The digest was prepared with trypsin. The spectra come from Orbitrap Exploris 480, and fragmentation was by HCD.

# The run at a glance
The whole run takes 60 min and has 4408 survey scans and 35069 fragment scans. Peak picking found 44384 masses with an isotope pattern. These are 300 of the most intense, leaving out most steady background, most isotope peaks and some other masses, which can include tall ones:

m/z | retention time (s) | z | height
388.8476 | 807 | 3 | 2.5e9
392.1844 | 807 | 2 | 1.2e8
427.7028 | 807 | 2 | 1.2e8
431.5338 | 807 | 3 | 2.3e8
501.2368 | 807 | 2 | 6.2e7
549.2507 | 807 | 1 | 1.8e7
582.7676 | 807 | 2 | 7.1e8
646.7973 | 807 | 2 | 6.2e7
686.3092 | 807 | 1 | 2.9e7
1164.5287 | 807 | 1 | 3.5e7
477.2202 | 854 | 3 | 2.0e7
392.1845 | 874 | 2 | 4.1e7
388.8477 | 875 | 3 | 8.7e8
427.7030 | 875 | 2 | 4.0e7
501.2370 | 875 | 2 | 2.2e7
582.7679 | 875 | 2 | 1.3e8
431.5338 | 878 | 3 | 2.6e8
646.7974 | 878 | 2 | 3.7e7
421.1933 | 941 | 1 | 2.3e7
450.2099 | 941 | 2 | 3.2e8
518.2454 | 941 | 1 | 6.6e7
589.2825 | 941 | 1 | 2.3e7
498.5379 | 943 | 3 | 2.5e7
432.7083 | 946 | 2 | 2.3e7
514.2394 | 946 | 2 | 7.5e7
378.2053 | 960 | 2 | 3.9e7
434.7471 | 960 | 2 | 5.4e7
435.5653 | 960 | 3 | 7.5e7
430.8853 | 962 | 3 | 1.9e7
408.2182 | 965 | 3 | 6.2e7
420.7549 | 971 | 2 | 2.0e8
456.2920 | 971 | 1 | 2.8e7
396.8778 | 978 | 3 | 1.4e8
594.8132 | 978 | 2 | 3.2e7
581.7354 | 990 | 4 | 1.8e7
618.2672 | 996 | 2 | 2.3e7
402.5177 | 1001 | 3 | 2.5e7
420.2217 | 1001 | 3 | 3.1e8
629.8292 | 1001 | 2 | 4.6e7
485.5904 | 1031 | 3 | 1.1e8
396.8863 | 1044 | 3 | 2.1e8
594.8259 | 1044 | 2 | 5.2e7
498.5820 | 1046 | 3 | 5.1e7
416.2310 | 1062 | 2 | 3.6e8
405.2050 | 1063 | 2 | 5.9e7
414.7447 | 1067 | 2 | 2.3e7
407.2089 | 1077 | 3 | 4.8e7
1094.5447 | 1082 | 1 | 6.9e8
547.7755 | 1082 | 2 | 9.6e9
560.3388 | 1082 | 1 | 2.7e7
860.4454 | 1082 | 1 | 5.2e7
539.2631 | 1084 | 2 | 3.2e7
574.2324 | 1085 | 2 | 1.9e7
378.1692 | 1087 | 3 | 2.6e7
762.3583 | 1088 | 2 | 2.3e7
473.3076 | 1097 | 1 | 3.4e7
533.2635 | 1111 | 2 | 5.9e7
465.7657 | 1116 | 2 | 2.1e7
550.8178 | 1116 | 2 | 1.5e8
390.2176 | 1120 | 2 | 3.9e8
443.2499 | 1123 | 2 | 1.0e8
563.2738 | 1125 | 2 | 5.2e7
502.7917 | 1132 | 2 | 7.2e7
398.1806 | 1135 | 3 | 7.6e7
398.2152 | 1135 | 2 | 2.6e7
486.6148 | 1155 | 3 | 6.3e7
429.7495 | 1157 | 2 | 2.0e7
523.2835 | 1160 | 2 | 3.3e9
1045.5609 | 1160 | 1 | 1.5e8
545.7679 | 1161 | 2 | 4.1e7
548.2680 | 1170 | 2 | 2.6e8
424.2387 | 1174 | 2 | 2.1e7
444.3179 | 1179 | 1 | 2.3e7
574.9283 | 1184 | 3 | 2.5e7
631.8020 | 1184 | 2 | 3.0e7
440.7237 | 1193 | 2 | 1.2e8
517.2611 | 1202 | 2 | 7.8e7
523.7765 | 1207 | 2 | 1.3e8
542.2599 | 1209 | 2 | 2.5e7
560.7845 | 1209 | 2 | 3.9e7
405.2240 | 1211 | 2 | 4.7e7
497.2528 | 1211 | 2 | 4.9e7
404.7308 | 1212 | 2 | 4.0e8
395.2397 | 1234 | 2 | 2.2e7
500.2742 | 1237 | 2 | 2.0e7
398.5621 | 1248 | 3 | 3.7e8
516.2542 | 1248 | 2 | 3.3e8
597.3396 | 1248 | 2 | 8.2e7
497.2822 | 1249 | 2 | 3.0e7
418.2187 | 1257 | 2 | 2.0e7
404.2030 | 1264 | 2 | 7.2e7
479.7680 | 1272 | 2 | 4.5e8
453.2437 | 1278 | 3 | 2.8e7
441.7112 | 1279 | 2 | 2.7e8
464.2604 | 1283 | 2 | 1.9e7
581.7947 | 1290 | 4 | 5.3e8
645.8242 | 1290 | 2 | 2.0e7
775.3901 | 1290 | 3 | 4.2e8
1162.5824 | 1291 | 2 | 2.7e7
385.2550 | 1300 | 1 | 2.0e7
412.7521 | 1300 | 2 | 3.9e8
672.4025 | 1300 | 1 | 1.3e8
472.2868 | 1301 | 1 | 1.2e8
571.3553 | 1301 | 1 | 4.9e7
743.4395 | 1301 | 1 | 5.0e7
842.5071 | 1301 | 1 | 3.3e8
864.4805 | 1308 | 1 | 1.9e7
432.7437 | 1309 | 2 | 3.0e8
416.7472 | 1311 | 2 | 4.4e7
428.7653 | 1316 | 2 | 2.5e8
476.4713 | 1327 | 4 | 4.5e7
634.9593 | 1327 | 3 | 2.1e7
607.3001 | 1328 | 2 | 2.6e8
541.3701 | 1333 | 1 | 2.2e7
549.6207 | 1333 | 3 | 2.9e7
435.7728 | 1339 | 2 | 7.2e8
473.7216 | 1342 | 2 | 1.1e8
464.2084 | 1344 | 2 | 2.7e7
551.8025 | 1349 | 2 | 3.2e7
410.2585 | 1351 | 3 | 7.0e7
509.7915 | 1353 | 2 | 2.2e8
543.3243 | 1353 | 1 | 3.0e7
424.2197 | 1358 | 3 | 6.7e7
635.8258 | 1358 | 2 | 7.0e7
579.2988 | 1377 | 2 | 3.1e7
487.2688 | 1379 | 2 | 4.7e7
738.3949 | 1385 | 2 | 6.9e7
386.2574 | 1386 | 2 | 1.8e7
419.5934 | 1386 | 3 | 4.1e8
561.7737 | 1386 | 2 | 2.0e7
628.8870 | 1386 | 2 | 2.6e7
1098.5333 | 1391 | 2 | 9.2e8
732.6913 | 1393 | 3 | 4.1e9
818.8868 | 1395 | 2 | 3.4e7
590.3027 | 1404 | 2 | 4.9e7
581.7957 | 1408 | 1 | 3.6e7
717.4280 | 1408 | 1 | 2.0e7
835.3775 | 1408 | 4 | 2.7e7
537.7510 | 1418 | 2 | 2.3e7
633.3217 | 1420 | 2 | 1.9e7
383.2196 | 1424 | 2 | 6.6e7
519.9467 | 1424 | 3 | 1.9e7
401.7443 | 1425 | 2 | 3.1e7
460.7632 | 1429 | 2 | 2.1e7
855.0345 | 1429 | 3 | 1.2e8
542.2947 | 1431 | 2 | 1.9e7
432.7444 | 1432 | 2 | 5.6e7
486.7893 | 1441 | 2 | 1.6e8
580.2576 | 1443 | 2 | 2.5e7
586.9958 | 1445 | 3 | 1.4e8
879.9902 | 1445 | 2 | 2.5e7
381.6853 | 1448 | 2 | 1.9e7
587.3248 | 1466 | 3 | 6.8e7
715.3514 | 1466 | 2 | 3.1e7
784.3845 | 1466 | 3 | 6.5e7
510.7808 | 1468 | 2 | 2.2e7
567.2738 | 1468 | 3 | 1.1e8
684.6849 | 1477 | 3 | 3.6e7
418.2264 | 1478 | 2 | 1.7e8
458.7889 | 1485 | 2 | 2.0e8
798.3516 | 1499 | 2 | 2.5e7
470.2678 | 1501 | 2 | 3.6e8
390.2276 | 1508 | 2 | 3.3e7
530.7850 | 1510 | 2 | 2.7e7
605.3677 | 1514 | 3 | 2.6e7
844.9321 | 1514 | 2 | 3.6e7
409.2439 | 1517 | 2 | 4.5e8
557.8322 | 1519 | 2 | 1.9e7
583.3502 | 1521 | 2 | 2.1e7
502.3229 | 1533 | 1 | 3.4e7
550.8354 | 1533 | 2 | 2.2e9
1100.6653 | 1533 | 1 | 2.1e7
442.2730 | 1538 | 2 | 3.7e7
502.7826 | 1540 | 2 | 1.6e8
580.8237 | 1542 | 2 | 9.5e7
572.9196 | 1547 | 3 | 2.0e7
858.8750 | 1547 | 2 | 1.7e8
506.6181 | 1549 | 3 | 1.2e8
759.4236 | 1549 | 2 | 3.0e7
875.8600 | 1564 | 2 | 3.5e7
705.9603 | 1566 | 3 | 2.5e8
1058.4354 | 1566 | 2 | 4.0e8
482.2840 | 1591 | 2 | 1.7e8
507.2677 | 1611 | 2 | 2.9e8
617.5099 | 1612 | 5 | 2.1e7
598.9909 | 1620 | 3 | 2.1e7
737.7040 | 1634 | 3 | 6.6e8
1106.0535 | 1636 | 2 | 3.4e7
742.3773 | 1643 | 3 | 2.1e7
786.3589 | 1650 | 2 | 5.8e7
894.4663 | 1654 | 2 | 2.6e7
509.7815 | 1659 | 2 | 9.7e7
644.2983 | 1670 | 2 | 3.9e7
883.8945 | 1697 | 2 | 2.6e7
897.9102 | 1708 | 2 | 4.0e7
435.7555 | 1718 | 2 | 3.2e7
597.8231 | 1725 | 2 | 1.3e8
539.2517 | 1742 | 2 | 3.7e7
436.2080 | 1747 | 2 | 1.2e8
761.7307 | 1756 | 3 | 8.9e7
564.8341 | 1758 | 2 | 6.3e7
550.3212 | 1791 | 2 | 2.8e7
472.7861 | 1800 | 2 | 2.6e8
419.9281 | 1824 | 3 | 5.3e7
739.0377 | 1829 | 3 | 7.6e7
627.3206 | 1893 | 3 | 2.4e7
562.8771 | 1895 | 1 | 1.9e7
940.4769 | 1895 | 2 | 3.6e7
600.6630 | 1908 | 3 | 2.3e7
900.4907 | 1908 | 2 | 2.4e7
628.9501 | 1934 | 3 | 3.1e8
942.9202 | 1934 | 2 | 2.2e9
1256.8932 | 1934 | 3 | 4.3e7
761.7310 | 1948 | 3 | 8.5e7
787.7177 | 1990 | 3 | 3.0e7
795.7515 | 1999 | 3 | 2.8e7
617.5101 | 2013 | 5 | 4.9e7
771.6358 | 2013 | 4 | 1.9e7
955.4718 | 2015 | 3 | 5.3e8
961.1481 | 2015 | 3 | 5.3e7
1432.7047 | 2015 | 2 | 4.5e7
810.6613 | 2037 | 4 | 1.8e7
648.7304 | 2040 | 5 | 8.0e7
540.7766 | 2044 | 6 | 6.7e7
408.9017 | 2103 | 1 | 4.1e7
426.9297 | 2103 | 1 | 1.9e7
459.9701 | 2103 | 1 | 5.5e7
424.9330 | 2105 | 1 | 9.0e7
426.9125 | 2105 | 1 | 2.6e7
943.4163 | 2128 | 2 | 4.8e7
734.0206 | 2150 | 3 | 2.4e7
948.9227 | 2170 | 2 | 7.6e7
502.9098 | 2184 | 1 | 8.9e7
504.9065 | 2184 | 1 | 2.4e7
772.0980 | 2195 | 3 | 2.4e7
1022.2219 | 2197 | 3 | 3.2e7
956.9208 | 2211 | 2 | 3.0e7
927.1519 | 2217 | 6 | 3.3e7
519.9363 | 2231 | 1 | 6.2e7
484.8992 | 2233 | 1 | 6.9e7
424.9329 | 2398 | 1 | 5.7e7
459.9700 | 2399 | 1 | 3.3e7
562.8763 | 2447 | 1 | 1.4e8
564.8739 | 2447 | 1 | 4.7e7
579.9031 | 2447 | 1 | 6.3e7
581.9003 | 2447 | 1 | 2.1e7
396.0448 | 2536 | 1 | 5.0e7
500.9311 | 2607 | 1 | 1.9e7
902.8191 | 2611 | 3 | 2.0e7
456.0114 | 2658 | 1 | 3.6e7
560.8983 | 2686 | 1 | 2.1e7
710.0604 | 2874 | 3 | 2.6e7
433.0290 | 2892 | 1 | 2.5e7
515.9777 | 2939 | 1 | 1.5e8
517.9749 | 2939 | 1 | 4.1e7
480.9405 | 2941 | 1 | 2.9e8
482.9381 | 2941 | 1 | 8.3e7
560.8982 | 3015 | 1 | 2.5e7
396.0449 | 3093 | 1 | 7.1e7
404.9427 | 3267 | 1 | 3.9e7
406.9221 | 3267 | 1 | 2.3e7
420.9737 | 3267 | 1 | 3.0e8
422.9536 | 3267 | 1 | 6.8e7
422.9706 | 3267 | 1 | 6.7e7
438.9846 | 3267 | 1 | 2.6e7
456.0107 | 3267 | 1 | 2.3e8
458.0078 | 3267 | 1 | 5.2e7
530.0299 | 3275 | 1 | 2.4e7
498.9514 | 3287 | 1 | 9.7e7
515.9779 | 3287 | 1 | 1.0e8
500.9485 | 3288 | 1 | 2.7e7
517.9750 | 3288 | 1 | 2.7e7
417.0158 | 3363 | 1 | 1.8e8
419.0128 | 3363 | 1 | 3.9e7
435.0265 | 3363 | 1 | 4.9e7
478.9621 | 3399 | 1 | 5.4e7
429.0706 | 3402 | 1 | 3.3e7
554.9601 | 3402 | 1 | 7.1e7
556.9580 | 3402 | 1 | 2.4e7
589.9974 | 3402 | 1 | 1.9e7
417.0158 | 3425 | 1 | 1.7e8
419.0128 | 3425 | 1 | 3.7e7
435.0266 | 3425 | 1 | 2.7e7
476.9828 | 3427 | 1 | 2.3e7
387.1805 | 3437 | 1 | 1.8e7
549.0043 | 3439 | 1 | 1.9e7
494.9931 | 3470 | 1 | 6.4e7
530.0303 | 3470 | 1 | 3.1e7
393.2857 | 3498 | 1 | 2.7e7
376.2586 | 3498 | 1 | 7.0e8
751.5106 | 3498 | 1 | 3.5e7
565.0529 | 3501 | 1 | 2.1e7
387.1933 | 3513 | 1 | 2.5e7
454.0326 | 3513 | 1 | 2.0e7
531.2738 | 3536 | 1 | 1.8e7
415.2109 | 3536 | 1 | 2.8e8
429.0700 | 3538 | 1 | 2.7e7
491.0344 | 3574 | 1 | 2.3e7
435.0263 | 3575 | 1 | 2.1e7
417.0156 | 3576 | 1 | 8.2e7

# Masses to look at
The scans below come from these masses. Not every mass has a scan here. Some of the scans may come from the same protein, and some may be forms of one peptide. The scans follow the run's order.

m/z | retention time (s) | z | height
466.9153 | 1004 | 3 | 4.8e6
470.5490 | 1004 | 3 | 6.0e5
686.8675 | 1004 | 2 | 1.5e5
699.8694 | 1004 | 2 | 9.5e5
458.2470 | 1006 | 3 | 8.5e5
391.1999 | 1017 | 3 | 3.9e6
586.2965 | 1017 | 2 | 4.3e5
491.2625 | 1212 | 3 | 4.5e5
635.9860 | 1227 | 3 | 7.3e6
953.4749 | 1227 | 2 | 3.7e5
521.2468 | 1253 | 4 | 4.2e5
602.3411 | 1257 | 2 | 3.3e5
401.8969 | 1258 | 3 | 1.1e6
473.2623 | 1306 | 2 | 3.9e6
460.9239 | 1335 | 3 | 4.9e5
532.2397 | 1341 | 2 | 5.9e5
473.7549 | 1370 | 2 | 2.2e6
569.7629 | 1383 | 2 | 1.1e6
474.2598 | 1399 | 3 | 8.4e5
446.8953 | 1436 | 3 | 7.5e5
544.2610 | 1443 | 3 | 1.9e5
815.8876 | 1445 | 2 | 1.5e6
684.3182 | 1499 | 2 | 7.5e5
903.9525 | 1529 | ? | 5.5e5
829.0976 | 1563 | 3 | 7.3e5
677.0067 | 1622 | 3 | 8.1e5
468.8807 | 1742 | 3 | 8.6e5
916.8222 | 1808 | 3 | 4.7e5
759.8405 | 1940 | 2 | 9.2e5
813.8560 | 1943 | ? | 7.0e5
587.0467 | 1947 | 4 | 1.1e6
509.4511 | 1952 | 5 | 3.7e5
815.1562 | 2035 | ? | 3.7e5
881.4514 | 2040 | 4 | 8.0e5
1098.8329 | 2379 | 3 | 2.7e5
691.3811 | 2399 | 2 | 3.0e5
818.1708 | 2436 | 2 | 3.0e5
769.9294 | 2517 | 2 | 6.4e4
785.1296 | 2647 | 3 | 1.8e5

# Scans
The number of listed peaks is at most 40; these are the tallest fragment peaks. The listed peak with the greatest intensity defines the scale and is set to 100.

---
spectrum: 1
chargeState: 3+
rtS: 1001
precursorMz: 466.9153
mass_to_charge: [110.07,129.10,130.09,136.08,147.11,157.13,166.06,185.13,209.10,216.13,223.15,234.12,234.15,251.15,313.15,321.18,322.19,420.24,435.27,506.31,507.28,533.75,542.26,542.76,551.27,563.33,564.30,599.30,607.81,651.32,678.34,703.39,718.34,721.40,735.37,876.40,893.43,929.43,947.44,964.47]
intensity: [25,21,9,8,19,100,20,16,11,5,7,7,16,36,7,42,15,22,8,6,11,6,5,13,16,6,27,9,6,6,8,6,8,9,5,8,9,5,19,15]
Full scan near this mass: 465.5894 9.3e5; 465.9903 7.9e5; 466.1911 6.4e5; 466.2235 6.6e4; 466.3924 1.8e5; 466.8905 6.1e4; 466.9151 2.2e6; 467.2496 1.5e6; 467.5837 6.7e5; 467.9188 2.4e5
Plausible peptides:
1. AIIHAGTGNGSVSSK: 0.99
Peaks accounted for:
mz,ion
110.07,immonium H
129.10,y1-H2O
130.09,y1-NH3
147.11,y1
157.13,a2
185.13,b2
209.10,internal HA
216.13,y2-H2O
223.15,internal IH-CO
234.15,y2
251.15,internal IH
321.18,y3
322.19,internal IHA
420.24,y4
435.27,b4
506.31,b5
507.28,y5
542.26,y12-H2O^2+
542.76,y12-NH3^2+
551.27,y12^2+
563.33,b6
564.30,y6
599.30,y13-NH3^2+
607.81,y13^2+
678.34,y7
703.39,b8-H2O
718.34,y8-NH3
721.40,b8
735.37,y8
876.40,y10-NH3
893.43,y10
947.44,y11-NH3
964.47,y11

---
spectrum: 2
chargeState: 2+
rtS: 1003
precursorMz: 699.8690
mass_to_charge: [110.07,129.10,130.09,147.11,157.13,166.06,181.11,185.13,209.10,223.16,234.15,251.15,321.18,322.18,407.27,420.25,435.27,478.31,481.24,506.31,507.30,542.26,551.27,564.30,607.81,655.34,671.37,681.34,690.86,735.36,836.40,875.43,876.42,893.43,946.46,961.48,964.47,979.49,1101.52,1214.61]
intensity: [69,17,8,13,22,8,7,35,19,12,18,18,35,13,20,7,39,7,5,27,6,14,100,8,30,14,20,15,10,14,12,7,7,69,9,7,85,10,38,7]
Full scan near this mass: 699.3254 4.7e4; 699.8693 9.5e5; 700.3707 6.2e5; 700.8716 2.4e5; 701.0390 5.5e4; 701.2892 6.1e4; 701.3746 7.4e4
Same neutral mass as scan 1, in a different charge state and at about the same time. The peaks in common include scan 1's y3, y4, y6, y8, y10, y11, y12^2+ and y13^2+.
Plausible peptides:
1. AIIHAGTGNGSVSSK: 0.99
Peaks accounted for:
mz,ion
110.07,immonium H
129.10,y1-H2O
130.09,y1-NH3
147.11,y1
157.13,a2
181.11,internal HA-CO
185.13,b2
209.10,internal HA
223.16,internal IH-CO
234.15,y2
251.15,internal IH
321.18,y3
322.18,internal IHA
407.27,a4
420.25,y4
435.27,b4
478.31,a5
506.31,b5
542.26,y12-H2O^2+
551.27,y12^2+
564.30,y6
607.81,y13^2+
690.86,parent-H2O^2+
735.36,y8
836.40,y9
893.43,y10
946.46,y11-H2O
961.48,b11-H2O
964.47,y11
979.49,b11
1101.52,y12
1214.61,y13

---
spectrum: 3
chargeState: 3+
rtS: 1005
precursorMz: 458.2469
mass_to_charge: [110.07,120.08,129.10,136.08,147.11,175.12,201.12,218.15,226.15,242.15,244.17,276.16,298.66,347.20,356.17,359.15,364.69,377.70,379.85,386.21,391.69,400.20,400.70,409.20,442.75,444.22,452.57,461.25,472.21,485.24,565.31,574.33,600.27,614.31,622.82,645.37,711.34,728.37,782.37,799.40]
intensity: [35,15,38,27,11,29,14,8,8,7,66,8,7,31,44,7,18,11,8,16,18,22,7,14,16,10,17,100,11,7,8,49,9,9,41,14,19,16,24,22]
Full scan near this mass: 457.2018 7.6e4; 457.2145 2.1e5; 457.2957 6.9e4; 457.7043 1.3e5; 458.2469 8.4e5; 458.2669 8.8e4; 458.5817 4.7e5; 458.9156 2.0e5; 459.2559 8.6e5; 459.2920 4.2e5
Plausible peptides:
1. KDRVNDALNATR: 0.99
Peaks accounted for:
mz,ion
175.12,y1
276.16,y2
298.66,b5-NH3^2+
347.20,y3
356.17,b6-NH3^2+
364.69,b6^2+
391.69,b7-NH3^2+
400.20,b7^2+
444.22,y4-NH3
452.57,parent-NH3^3+
461.25,y4
485.24,internal DRVN
565.31,y10^2+
574.33,y5
614.31,y11-NH3^2+
622.82,y11^2+
645.37,y6
711.34,b6-NH3
728.37,b6
782.37,b7-NH3
799.40,b7

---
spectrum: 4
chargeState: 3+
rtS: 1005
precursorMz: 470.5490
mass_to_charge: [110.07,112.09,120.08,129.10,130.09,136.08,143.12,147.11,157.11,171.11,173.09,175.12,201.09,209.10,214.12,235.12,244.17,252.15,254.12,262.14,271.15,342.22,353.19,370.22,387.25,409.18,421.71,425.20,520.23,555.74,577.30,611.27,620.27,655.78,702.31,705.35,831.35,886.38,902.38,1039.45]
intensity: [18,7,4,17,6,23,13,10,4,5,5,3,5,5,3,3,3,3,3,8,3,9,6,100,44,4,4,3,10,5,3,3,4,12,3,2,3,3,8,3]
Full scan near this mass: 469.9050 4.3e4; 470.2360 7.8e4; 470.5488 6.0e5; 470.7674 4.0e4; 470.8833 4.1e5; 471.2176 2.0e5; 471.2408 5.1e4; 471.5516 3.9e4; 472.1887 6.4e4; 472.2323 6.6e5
Plausible peptides:
1. VAEAHAENYYDK: 0.99
Peaks accounted for:
mz,ion
110.07,immonium H
129.10,y1-H2O
130.09,y1-NH3
136.08,immonium Y
143.12,a2
147.11,y1
171.11,b2
262.14,y2
409.18,internal AEAH
425.20,y3
520.23,y8^2+
555.74,y9^2+
611.27,y10-H2O^2+
620.27,y10^2+
655.78,y11^2+
702.31,y5
831.35,y6
902.38,y7
1039.45,y8

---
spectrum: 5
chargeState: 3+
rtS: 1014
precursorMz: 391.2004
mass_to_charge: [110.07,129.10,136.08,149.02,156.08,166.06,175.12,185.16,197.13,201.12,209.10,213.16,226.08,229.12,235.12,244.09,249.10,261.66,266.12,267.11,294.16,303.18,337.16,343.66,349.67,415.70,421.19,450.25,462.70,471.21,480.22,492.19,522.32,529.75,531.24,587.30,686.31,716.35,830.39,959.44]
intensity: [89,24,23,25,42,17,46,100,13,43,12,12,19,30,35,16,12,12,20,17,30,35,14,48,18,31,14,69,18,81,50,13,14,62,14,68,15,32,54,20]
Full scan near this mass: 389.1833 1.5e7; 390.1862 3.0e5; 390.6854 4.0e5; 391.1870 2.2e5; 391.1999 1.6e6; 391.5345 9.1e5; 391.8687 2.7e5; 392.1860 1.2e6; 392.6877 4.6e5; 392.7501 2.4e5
Plausible peptides:
1. IVENEHFQR: 0.99
Peaks accounted for:
mz,ion
110.07,immonium H
175.12,y1
185.16,a2
201.12,internal VE-CO
213.16,b2
226.08,internal EN-H2O
229.12,internal VE
244.09,internal EN
249.10,internal EH-H2O
267.11,internal EH
294.16,y4^2+
303.18,y2
349.67,y5-H2O^2+
415.70,y6^2+
450.25,y3
471.21,y7-H2O^2+
480.22,y7^2+
529.75,y8^2+
587.30,y4
716.35,y5
830.39,y6
959.44,y7

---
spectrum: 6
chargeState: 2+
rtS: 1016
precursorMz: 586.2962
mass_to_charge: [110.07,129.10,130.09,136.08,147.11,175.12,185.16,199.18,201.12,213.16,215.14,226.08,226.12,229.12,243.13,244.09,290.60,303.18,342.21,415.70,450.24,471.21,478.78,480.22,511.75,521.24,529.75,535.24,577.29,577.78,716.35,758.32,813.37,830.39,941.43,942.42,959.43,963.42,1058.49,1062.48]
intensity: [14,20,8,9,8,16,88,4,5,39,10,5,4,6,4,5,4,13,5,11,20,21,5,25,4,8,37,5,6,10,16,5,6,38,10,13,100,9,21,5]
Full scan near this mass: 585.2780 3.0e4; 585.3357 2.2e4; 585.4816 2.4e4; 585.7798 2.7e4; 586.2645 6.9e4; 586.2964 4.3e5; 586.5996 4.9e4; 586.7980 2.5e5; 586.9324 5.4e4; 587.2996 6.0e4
Same neutral mass as scan 5, in a different charge state and at about the same time. The peaks in common include scan 5's y2, y3, y5, y6, y6^2+, y7, y7^2+ and y8^2+.
Plausible peptides:
1. IVENEHFQR: 0.99
Peaks accounted for:
mz,ion
110.07,immonium H
175.12,y1
185.16,a2
201.12,internal VE-CO
213.16,b2
226.08,internal EN-H2O
229.12,internal VE
244.09,internal EN
303.18,y2
342.21,b3
415.70,y6^2+
450.24,y3
471.21,y7-H2O^2+
480.22,y7^2+
521.24,y8-NH3^2+
529.75,y8^2+
577.29,parent-H2O^2+
577.78,parent-NH3^2+
716.35,y5
813.37,y6-NH3
830.39,y6
941.43,y7-H2O
942.42,y7-NH3
959.43,y7
1058.49,y8

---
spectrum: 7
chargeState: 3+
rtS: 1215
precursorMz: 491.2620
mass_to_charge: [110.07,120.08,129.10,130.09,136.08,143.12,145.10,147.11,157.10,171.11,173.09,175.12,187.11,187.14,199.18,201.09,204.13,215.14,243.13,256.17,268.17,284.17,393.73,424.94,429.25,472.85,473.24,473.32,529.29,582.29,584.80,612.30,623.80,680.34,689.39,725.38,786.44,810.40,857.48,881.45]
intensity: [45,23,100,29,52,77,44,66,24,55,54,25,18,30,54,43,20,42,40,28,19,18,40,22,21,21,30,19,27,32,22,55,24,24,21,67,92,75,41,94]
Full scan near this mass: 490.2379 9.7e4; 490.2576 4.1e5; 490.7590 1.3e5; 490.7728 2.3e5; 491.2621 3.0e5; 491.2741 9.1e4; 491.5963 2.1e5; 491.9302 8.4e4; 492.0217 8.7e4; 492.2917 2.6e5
Plausible peptides:
1. ATLEAEPATDGLRK: 0.85
2. ATLEAEAPTDGLRK: 0.05
Peaks accounted for, assuming the first:
mz,ion
129.10,y1-H2O
130.09,y1-NH3
145.10,a2
147.11,y1
173.09,b2
268.17,b3-H2O
429.25,y8^2+
473.32,y4
529.29,y10^2+
584.80,y11-H2O^2+
689.39,y6
857.48,y8

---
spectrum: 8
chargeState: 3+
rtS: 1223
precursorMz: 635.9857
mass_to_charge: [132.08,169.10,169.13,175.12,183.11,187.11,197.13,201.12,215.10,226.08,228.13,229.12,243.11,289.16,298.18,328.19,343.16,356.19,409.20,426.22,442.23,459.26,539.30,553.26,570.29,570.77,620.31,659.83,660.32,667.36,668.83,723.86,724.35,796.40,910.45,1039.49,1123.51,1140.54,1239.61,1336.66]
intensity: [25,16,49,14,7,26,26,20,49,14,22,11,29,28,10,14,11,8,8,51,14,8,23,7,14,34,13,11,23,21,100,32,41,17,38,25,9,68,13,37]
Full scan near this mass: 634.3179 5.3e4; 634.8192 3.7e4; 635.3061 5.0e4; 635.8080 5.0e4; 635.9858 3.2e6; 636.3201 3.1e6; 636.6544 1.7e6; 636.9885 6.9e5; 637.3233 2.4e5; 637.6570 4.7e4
Plausible peptides:
1. VDLNQPVTENEQIHNR: 0.99
Peaks accounted for:
mz,ion
169.13,internal PV-CO
175.12,y1
183.11,internal VT-H2O
187.11,a2
197.13,internal PV
201.12,internal VT
215.10,b2
228.13,internal LN
229.12,internal DL
243.11,internal NQ
289.16,y2
298.18,internal PVT
328.19,b3
343.16,internal DLN
356.19,internal LNQ
426.22,y3
442.23,b4
539.30,y4
553.26,b5-NH3
570.29,b5
570.77,y9^2+
620.31,y10^2+
659.83,y11-H2O^2+
660.32,y11-NH3^2+
667.36,y5
668.83,y11^2+
723.86,y12-H2O^2+
724.35,y12-NH3^2+
796.40,y6
910.45,y7
1039.49,y8
1123.51,y9-NH3
1140.54,y9
1336.66,y11

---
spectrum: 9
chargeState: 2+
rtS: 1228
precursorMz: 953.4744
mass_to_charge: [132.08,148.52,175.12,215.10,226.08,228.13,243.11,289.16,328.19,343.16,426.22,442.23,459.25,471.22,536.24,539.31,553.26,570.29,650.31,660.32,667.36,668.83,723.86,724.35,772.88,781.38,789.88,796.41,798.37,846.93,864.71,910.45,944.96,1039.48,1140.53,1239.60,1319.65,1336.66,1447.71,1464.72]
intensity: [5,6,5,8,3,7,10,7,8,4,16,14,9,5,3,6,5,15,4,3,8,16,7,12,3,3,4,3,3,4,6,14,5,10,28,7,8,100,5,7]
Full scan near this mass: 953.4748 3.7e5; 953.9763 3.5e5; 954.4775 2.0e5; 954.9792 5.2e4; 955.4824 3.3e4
Same neutral mass as scan 8, in a different charge state and at about the same time. Recurring here: scan 8's y4, y5, y6, y7, y8, y9, y11 and y11^2+.
Plausible peptides:
1. VDLNQPVTENEQIHNR: 0.99
Peaks accounted for:
mz,ion
175.12,y1
215.10,b2
228.13,internal LN
243.11,internal NQ
289.16,y2
328.19,b3
343.16,internal DLN
426.22,y3
442.23,b4
471.22,internal DLNQ
539.31,y4
553.26,b5-NH3
570.29,b5
650.31,b6-NH3
660.32,y11-NH3^2+
667.36,y5
668.83,y11^2+
723.86,y12-H2O^2+
724.35,y12-NH3^2+
781.38,y13-NH3^2+
789.88,y13^2+
796.41,y6
910.45,y7
944.96,parent-NH3^2+
1039.48,y8
1140.53,y9
1239.60,b11
1319.65,y11-NH3
1336.66,y11
1447.71,y12-NH3
1464.72,y12

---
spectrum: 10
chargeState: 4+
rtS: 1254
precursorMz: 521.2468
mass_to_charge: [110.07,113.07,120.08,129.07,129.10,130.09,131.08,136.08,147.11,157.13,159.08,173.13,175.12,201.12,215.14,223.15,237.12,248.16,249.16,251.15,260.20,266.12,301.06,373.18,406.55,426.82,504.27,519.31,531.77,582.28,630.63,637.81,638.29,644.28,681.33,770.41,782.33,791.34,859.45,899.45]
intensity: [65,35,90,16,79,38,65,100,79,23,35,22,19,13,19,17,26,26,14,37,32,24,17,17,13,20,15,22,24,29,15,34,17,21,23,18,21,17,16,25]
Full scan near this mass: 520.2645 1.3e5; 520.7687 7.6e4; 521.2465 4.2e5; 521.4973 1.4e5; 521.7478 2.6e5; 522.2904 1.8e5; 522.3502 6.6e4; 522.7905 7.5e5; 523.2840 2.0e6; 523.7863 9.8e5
Plausible peptides:
1. GTGAHGYFQTYENHSALTK: 0.99
Peaks accounted for:
mz,ion
110.07,immonium H
120.08,immonium F
129.07,internal GA
129.10,y1-H2O
130.09,y1-NH3
131.08,a2
136.08,immonium Y
147.11,y1
159.08,b2
215.14,internal LT
248.16,y2
266.12,internal GAH
519.31,y5
531.77,y9^2+
582.28,y10^2+
637.81,y11-NH3^2+
644.28,b7
770.41,y7
782.33,b14^2+
791.34,b8
899.45,y8

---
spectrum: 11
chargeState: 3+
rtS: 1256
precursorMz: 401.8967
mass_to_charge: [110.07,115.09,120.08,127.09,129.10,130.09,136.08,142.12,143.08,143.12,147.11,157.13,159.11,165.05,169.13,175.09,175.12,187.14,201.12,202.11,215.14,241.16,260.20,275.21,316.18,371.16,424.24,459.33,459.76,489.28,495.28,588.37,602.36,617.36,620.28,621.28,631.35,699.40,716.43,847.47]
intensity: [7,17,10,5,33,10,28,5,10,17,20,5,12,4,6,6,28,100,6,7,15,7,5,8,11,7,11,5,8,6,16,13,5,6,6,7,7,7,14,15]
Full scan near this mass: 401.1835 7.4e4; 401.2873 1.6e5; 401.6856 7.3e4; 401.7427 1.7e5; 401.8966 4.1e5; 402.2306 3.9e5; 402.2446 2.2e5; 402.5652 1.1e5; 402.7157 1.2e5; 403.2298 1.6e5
Plausible peptides:
1. TIAAMQEALKK: 0.99
Peaks accounted for:
mz,ion
115.09,internal AA-CO
129.10,y1-H2O
130.09,y1-NH3
143.08,internal AA
147.11,y1
187.14,a2
215.14,b2
275.21,y2
424.24,y7^2+
459.33,y4
459.76,y8^2+
495.28,y9^2+
588.37,y5
699.40,y6-NH3
716.43,y6
847.47,y7

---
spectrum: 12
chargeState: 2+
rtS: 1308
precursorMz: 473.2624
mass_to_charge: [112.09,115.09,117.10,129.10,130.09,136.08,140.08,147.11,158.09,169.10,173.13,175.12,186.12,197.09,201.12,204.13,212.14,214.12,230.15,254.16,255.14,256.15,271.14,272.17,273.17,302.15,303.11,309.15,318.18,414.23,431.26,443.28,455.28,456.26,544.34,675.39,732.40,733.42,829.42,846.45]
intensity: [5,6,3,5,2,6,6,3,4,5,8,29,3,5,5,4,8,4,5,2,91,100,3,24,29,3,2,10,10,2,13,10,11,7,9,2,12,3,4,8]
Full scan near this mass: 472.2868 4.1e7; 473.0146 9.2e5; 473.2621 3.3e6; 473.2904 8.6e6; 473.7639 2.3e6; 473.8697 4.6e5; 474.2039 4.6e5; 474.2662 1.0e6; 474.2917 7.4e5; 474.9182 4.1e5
Plausible peptides:
1. VNGMLLNGK: 0.99
Peaks accounted for:
mz,ion
129.10,y1-H2O
130.09,y1-NH3
147.11,y1
186.12,a2
197.09,b2-NH3
204.13,y2
214.12,b2
271.14,b3
318.18,y3
414.23,y4-NH3
431.26,y4
544.34,y5
675.39,y6
732.40,y7
829.42,y8-NH3
846.45,y8

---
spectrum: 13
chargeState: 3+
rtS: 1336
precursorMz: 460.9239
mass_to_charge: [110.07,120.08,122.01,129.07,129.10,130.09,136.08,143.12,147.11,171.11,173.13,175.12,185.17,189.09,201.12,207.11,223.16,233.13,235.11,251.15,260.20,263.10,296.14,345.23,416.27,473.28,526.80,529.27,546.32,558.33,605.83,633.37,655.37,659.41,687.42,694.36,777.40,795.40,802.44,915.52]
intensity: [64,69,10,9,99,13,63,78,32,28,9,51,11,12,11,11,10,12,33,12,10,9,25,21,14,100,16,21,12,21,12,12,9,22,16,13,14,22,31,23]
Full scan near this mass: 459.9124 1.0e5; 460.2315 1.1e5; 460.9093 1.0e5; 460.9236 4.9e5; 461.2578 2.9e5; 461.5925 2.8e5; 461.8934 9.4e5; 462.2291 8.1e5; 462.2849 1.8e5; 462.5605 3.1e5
Plausible peptides:
1. AVSAHLDTIGAAVR: 0.99
Peaks accounted for:
mz,ion
110.07,immonium H
129.07,internal GA
143.12,a2
171.11,b2
175.12,y1
223.16,internal HL-CO
251.15,internal HL
296.14,internal SAH
345.23,y3
416.27,y4
473.28,y5
526.80,y10^2+
605.83,y12^2+
655.37,y13^2+
687.42,y7
694.36,b7
777.40,b8-H2O
795.40,b8
802.44,y8
915.52,y9

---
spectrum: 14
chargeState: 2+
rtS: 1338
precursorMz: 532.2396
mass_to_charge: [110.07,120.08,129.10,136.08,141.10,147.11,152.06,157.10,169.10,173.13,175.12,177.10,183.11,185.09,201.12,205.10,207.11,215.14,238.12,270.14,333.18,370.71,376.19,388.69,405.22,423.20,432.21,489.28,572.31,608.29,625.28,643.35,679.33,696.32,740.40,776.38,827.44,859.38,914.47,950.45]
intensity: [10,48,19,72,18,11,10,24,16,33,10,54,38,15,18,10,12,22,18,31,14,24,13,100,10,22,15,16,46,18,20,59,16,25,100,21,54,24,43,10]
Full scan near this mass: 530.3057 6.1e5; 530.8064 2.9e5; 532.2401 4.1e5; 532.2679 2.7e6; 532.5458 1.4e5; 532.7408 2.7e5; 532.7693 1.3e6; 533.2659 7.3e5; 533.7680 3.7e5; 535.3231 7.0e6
Plausible peptides:
1. GFYAYEADK: 0.99
Peaks accounted for:
mz,ion
120.08,immonium F
129.10,y1-H2O
136.08,immonium Y
147.11,y1
177.10,a2
205.10,b2
333.18,y3
625.28,y5
696.32,y6
859.38,y7

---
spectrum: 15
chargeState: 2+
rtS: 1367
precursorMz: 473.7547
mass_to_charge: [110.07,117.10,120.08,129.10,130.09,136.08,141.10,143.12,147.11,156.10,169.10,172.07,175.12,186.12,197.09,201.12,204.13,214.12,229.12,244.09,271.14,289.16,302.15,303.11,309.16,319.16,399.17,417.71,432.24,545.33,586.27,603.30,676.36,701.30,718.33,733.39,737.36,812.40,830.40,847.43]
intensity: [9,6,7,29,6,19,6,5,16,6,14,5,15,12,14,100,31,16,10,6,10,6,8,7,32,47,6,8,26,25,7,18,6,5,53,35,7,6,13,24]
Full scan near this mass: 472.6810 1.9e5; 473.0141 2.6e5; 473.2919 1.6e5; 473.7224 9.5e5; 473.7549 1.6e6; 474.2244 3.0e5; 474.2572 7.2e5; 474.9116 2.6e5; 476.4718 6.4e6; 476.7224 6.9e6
Relative to scan 12, the neutral mass is about 0.98 Da heavier. Recurring here: scan 12's b2, b3, y1 and y2. Shifted by that mass: scan 12's y3 to 319.16, y4 to 432.24, y5 to 545.33, y7 to 733.39, y8 to 847.43.
Plausible peptides:
1. VNGMLLN(+0.98)GK: 0.99
Peaks accounted for:
mz,ion
129.10,y1-H2O
130.09,y1-NH3
147.11,y1
172.07,internal NG
186.12,a2
197.09,b2-NH3
201.12,internal LN(+0.98)-CO
204.13,y2
214.12,b2
229.12,internal LN(+0.98)
271.14,b3
302.15,internal GML
303.11,internal NGM
319.16,y3
432.24,y4
545.33,y5
733.39,y7
830.40,y8-NH3
847.43,y8

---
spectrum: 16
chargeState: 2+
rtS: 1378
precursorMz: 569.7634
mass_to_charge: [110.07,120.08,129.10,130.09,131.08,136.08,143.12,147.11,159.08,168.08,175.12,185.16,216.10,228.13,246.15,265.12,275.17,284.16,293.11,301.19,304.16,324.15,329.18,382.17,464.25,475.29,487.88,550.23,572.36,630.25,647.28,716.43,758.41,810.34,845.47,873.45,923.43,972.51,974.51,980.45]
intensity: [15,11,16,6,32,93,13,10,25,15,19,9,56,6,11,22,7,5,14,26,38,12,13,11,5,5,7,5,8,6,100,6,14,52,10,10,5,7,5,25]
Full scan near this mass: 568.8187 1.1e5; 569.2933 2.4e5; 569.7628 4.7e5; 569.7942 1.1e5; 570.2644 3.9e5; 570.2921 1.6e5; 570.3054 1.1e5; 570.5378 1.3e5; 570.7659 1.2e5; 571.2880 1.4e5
Plausible peptides:
1. SAGLYPMDER: 0.99
Peaks accounted for:
mz,ion
131.08,a2
136.08,immonium Y
159.08,b2
175.12,y1
216.10,b3
301.19,a4
304.16,y2
324.15,y5^2+
329.18,b4
550.23,y4
630.25,y5-NH3
647.28,y5
810.34,y6
923.43,y7
980.45,y8

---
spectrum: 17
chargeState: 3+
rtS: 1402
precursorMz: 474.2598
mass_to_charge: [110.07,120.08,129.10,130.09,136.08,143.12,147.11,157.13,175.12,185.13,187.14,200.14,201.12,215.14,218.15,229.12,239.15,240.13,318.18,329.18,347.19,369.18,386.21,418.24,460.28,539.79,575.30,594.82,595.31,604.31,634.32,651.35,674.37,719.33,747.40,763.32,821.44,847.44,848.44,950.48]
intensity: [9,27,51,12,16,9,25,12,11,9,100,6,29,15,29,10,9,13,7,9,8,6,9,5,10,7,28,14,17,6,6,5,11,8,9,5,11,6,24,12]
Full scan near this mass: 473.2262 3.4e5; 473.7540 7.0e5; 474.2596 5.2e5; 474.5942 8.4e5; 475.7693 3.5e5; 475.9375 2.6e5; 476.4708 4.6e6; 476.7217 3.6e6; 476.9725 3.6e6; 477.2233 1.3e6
Plausible peptides:
1. TLQKEFVDIEAK: 0.99
Peaks accounted for:
mz,ion
120.08,immonium F
129.10,y1-H2O
130.09,y1-NH3
147.11,y1
187.14,a2
200.14,y2-H2O
201.12,y2-NH3
215.14,b2
218.15,y2
229.12,internal DI
329.18,y3-H2O
347.19,y3
460.28,y4
539.79,y9^2+
575.30,y5
594.82,y10-H2O^2+
595.31,y10-NH3^2+
651.35,y11-H2O^2+
674.37,y6
747.40,b6
821.44,y7
950.48,y8

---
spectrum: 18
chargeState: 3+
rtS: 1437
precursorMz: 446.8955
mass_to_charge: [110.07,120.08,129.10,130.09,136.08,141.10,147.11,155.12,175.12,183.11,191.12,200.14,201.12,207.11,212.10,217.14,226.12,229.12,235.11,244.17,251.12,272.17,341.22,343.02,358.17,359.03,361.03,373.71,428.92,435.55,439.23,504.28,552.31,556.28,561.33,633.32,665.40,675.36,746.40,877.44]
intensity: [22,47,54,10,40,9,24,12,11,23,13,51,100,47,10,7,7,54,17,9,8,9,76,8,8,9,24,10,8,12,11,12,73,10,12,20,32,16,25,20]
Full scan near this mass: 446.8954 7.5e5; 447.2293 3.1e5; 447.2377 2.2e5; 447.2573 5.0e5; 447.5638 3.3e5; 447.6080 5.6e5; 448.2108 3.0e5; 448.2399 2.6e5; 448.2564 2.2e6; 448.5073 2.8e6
Plausible peptides:
1. NLSFMLENKDK: 0.99
Peaks accounted for:
mz,ion
120.08,immonium F
129.10,y1-H2O
130.09,y1-NH3
147.11,y1
200.14,a2
358.17,internal NKD
373.71,y6^2+
439.23,y7^2+
504.28,y4
556.28,y9^2+
633.32,y5
746.40,y6
877.44,y7

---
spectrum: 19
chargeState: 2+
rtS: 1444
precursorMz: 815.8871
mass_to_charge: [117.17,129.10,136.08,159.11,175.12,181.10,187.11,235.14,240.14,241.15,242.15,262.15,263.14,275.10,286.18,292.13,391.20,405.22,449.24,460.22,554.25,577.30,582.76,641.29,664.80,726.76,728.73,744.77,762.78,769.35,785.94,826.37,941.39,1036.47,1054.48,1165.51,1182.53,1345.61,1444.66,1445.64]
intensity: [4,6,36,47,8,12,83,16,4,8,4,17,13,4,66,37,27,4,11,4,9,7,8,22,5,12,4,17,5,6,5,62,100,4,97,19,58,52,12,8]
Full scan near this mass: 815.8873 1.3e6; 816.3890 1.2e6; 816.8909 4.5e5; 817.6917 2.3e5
Plausible peptides:
1. SVVYQIDGQSYESR: 0.99
Peaks accounted for:
mz,ion
136.08,immonium Y
159.11,a2
175.12,y1
187.11,b2
235.14,internal VY-CO
242.15,internal QI
262.15,y2
263.14,internal VY
286.18,b3
292.13,internal YQ
391.20,y3
405.22,internal YQI
449.24,b4
554.25,y4
577.30,b5
582.76,y10-H2O^2+
641.29,y5
664.80,y11-NH3^2+
769.35,y6
826.37,y7
941.39,y8
1036.47,y9-H2O
1054.48,y9
1165.51,y10-NH3
1182.53,y10
1345.61,y11
1444.66,y12

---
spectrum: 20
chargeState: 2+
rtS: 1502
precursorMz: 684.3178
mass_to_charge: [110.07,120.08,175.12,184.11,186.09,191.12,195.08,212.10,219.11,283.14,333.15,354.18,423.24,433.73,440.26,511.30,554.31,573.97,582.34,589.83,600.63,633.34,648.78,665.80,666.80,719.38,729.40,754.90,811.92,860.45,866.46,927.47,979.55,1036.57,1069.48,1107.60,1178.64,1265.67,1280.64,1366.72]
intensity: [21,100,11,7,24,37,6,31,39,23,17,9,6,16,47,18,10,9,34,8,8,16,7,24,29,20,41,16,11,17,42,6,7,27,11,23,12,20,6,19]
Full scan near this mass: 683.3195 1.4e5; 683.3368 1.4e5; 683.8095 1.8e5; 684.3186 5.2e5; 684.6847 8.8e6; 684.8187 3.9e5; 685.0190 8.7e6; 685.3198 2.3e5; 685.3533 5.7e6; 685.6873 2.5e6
Plausible peptides:
1. ANIC(+45.99)NDSGTSVLK: 0.60
2. another sequence or form: 0.40
Peaks accounted for:
mz,ion
186.09,b2
1069.48,y10

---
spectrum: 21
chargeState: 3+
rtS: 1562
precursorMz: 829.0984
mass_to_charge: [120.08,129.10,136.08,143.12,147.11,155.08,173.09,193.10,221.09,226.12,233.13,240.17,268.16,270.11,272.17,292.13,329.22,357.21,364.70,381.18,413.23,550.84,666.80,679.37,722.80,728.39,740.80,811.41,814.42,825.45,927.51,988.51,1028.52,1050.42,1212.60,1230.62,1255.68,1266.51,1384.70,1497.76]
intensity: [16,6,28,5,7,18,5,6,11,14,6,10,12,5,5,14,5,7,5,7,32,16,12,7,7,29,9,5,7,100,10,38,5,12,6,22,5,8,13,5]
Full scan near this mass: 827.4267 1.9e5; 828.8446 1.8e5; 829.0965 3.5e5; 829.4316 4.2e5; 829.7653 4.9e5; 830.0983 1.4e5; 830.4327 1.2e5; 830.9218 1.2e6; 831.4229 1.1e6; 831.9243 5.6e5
Plausible peptides:
1. ATALVDKDITSDPGIYPPADVQAK: 0.90
Peaks accounted for:
mz,ion
129.10,y1-H2O
136.08,immonium Y
147.11,y1
155.08,b2-H2O
173.09,b2
226.12,b3-H2O
268.16,internal PGI
270.11,internal DPG
329.22,a4
357.21,b4
364.70,y7^2+
381.18,internal PPAD
413.23,y8^2+
728.39,y7
814.42,b8
825.45,y8
927.51,b9
988.51,y9
1230.62,b12
1255.68,y12
1384.70,b14

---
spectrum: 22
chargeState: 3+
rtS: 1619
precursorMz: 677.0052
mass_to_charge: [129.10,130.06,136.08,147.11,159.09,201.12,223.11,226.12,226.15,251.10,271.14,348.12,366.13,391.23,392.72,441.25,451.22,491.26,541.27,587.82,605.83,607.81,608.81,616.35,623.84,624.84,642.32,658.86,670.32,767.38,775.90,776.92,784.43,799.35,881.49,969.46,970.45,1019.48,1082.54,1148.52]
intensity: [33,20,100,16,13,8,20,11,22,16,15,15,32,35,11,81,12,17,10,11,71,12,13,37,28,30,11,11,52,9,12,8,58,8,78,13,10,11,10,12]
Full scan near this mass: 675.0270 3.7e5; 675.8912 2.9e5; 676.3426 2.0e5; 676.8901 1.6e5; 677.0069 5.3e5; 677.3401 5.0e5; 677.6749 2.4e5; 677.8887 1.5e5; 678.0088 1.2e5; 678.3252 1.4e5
Plausible peptides:
1. YSDIPKEWEPPAPQPFK: 0.99
Peaks accounted for:
mz,ion
129.10,y1-H2O
136.08,immonium Y
147.11,y1
159.09,immonium W
223.11,a2
226.12,internal PQ
226.15,internal PK
251.10,b2
348.12,b3-H2O
366.13,b3
391.23,y3
392.72,y7^2+
441.25,y8^2+
491.26,internal PPAPQ
616.35,y5
670.32,internal PKEWE
767.38,y13-NH3^2+
775.90,y13^2+
784.43,y7
881.49,y8
1019.48,b8
1148.52,b9

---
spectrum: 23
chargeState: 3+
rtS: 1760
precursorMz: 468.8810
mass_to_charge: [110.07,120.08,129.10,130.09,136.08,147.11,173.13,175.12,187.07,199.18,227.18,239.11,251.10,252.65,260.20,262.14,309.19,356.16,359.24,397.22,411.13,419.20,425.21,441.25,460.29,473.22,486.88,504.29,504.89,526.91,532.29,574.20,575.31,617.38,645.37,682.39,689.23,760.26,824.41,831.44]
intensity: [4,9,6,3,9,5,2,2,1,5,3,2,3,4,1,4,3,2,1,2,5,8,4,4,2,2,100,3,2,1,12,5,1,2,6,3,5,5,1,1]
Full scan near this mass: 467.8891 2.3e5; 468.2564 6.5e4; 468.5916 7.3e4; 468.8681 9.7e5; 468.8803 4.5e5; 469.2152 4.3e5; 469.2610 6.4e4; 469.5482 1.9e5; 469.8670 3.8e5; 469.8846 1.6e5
Plausible peptides:
1. FRDILADYC(+45.99)DK: 0.99
Peaks accounted for:
mz,ion
120.08,immonium F
129.10,y1-H2O
130.09,y1-NH3
136.08,immonium Y
147.11,y1
262.14,y2
411.13,y3
419.20,b3
504.29,a4
532.29,b4
574.20,y4
617.38,a5
645.37,b5
689.23,y5
760.26,y6
831.44,b7

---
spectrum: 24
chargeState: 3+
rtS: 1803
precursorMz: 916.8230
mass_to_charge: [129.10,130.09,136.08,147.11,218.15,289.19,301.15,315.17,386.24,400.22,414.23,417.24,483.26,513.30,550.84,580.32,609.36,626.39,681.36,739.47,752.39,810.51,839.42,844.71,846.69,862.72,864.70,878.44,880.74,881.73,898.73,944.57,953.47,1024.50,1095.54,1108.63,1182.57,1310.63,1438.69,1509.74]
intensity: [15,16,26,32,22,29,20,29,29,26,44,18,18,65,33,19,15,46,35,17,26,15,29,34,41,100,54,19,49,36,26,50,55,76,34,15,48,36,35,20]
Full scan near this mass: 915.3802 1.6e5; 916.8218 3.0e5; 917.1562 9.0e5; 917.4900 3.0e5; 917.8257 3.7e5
Plausible peptides:
1. LSNVVILATGGTIAGAGASAANSATYQAAK: 0.99
Peaks accounted for:
mz,ion
129.10,y1-H2O
130.09,y1-NH3
136.08,immonium Y
147.11,y1
218.15,y2
289.19,y3
301.15,internal SNV
315.17,b3
386.24,a4
400.22,y4-NH3
414.23,b4
417.24,y4
513.30,b5
580.32,y5
609.36,b6-NH3
626.39,b6
681.36,y6
739.47,b7
752.39,y7
810.51,b8
839.42,y8
953.47,y9
1024.50,y10
1095.54,y11
1108.63,b12-H2O
1182.57,y12
1310.63,y14
1438.69,y16
1509.74,y17

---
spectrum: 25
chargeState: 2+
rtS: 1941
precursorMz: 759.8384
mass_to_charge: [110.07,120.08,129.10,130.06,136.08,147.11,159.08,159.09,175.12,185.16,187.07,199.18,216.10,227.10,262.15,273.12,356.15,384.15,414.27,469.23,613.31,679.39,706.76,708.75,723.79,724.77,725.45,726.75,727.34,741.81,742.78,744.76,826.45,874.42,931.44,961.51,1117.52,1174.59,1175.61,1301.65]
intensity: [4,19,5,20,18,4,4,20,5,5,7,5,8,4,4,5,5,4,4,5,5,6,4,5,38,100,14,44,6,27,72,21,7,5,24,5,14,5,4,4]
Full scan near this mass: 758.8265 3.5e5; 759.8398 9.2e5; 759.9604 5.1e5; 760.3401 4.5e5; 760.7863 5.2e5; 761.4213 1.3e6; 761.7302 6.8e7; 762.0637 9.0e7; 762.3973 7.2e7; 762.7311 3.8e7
Plausible peptides:
1. ADSQWGFNGFFSR: 0.99
Peaks accounted for:
mz,ion
120.08,immonium F
159.08,a2
159.09,immonium W
175.12,y1
187.07,b2
262.15,y2
384.15,b4-H2O
613.31,y5
727.34,y6
874.42,y7
931.44,y8
1117.52,y9

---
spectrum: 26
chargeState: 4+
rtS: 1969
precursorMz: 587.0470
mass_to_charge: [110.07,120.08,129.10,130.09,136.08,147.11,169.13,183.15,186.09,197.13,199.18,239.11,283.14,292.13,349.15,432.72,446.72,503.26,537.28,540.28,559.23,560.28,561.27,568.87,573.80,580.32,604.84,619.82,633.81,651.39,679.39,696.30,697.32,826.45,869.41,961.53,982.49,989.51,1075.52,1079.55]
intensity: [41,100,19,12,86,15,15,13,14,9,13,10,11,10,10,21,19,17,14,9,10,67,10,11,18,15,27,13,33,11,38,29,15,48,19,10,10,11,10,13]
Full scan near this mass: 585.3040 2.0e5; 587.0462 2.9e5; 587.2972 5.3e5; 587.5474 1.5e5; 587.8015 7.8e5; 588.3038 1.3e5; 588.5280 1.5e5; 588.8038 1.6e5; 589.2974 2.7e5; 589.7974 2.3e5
Plausible peptides:
1. RGSEEHPVINFPLATHYSYK: 0.90
Peaks accounted for:
mz,ion
110.07,immonium H
120.08,immonium F
129.10,y1-H2O
130.09,y1-NH3
136.08,immonium Y
147.11,y1
169.13,internal PV-CO
197.13,internal PV
239.11,internal TH
446.72,b8^2+
503.26,b9^2+
540.28,y9^2+
633.81,b11^2+
696.30,b6
869.41,y7
982.49,y8
1079.55,y9

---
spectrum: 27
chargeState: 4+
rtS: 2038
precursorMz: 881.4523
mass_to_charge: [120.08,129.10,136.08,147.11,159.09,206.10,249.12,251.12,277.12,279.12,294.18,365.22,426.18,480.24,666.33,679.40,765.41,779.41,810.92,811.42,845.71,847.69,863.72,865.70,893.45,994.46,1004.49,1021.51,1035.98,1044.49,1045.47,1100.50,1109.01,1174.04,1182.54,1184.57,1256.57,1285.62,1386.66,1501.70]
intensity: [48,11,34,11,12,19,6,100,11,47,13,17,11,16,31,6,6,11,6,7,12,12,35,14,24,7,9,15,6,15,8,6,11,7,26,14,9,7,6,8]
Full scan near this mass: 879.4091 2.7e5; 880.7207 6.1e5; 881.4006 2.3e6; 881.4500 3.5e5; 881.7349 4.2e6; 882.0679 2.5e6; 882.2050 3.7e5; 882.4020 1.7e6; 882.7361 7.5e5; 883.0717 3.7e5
Plausible peptides: unknown

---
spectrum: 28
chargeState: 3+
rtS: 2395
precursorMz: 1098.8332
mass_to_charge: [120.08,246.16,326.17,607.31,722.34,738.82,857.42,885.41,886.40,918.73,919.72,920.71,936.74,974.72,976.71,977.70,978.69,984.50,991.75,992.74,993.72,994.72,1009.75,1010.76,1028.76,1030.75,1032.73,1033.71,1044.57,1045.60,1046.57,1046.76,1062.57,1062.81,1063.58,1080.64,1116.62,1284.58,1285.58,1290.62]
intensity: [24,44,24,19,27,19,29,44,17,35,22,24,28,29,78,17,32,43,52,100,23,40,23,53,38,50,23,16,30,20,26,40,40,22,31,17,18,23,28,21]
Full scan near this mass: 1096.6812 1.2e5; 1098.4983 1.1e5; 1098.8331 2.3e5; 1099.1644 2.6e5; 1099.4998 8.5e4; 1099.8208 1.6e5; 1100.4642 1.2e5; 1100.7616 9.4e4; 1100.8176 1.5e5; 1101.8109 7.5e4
Plausible peptides:
1. DKDTIGLNPFTGEPIDC(+45.99)FGDNLYDVFDAR picked at isotope +1: 0.60
2. another sequence or form: 0.40
Peaks accounted for:
mz,ion
120.08,immonium F
246.16,y2
607.31,y5
722.34,y6
857.42,b8
885.41,y7
1284.58,y11
1285.58,y11 13C

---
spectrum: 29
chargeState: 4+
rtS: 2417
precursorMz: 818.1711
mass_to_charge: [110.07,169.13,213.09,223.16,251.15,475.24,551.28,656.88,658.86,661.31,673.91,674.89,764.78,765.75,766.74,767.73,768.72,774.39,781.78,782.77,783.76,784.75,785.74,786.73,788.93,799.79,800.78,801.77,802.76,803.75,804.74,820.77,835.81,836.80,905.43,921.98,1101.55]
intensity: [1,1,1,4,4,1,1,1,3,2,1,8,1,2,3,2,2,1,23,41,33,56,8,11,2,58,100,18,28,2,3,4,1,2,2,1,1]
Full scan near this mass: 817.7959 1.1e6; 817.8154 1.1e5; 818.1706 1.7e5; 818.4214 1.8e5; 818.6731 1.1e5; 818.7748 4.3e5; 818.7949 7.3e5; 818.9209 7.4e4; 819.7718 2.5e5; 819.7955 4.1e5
Plausible peptides:
1. HIPGVNFAGLIHPGLIGC(+45.99)LPDPVMLADWNR picked at isotope +1: 0.60
2. another sequence or form: 0.40
Peaks accounted for:
mz,ion
110.07,immonium H
223.16,a2
251.15,b2
475.24,y3
551.28,y9^2+
661.31,y5
774.39,y6
905.43,y7
921.98,b18^2+
1101.55,y9

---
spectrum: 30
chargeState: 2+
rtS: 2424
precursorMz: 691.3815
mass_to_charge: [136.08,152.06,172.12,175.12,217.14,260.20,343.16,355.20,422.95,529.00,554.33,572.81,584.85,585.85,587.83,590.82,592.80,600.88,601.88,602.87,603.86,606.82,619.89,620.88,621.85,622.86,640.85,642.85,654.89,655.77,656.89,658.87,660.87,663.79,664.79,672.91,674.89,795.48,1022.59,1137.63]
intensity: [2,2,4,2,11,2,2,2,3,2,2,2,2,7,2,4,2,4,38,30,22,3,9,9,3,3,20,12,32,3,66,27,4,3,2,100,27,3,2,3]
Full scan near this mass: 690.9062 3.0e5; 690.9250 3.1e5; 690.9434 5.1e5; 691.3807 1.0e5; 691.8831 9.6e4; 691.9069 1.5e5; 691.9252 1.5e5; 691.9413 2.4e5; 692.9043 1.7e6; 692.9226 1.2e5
Plausible peptides:
1. MIDNILQFFLK: 0.70
2. another sequence or form: 0.30
Peaks accounted for:
mz,ion
217.14,a2
260.20,y2
554.33,y4
795.48,y6
1137.63,y9

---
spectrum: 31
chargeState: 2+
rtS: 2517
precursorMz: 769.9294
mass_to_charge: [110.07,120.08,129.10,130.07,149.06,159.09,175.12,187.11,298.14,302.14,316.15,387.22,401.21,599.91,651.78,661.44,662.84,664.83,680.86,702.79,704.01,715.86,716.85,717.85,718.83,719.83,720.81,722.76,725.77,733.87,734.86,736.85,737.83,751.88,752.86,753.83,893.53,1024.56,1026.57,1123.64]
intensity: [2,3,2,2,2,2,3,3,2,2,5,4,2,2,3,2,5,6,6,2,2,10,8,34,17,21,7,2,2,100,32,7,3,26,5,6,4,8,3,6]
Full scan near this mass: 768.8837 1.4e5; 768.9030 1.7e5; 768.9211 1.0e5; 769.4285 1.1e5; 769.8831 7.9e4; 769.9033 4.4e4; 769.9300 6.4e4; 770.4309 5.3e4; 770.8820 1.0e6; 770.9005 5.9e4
Plausible peptides:
1. ISDVVMTMIFLLR picked at isotope +1: 0.90
Peaks accounted for:
mz,ion
120.08,immonium F
175.12,y1
298.14,b3-H2O
316.15,b3
661.44,y5
893.53,y7
1024.56,y8
1123.64,y9

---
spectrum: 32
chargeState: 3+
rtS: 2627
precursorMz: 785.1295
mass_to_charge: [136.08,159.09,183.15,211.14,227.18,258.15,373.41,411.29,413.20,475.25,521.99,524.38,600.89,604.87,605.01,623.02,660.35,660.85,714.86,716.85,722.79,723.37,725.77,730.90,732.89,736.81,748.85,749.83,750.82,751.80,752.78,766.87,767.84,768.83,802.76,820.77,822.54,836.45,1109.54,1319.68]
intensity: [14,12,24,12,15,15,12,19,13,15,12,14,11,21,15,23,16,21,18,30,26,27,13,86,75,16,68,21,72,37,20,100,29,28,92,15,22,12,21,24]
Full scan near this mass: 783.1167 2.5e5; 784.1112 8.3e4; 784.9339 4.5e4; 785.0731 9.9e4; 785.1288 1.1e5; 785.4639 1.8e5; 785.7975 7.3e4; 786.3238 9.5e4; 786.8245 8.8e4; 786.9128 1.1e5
Plausible peptides:
1. LLALILQGLVPLSDAITFAEQK: 0.90
Peaks accounted for:
mz,ion
227.18,b2
258.15,y2-NH3
411.29,b4
475.25,y4
524.38,b5
660.35,y12^2+
660.85,y12^2+ 13C
723.37,y6
822.54,b8
836.45,y7
1109.54,y10
1319.68,y12

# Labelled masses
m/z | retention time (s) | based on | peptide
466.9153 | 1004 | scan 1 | AIIHAGTGNGSVSSK
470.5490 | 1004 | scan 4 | VAEAHAENYYDK
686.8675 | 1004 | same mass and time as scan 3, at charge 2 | KDRVNDALNATR
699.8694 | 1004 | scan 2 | AIIHAGTGNGSVSSK
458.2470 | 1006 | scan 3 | KDRVNDALNATR
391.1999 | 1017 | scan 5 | IVENEHFQR
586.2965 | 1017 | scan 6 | IVENEHFQR
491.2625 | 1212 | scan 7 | ATLEAEPATDGLRK
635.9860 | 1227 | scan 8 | VDLNQPVTENEQIHNR
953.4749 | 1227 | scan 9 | VDLNQPVTENEQIHNR
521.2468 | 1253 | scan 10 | GTGAHGYFQTYENHSALTK
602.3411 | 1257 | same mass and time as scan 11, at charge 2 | TIAAMQEALKK
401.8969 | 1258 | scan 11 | TIAAMQEALKK
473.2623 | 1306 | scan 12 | VNGMLLNGK
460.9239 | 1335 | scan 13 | AVSAHLDTIGAAVR
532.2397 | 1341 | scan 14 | GFYAYEADK
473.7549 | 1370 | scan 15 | VNGMLLN(+0.98)GK
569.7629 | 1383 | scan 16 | SAGLYPMDER
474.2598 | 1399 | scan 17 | TLQKEFVDIEAK
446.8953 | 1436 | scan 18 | NLSFMLENKDK
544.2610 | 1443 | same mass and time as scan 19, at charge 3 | SVVYQIDGQSYESR
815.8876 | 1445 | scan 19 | SVVYQIDGQSYESR
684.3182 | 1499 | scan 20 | ANIC(+45.99)NDSGTSVLK (uncertain)
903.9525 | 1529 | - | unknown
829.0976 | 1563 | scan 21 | ATALVDKDITSDPGIYPPADVQAK
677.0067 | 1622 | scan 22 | YSDIPKEWEPPAPQPFK
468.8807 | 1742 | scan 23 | FRDILADYC(+45.99)DK
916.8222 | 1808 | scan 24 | LSNVVILATGGTIAGAGASAANSATYQAAK
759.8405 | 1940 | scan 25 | ADSQWGFNGFFSR
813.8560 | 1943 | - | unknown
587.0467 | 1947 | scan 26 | RGSEEHPVINFPLATHYSYK
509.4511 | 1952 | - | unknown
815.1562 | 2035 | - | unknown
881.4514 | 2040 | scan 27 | unknown
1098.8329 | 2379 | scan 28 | DKDTIGLNPFTGEPIDC(+45.99)FGDNLYDVFDAR picked at isotope +1 (uncertain)
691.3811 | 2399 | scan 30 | MIDNILQFFLK (uncertain)
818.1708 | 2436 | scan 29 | HIPGVNFAGLIHPGLIGC(+45.99)LPDPVMLADWNR picked at isotope +1 (uncertain)
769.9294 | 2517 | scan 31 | ISDVVMTMIFLLR picked at isotope +1
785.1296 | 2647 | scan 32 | LLALILQGLVPLSDAITFAEQK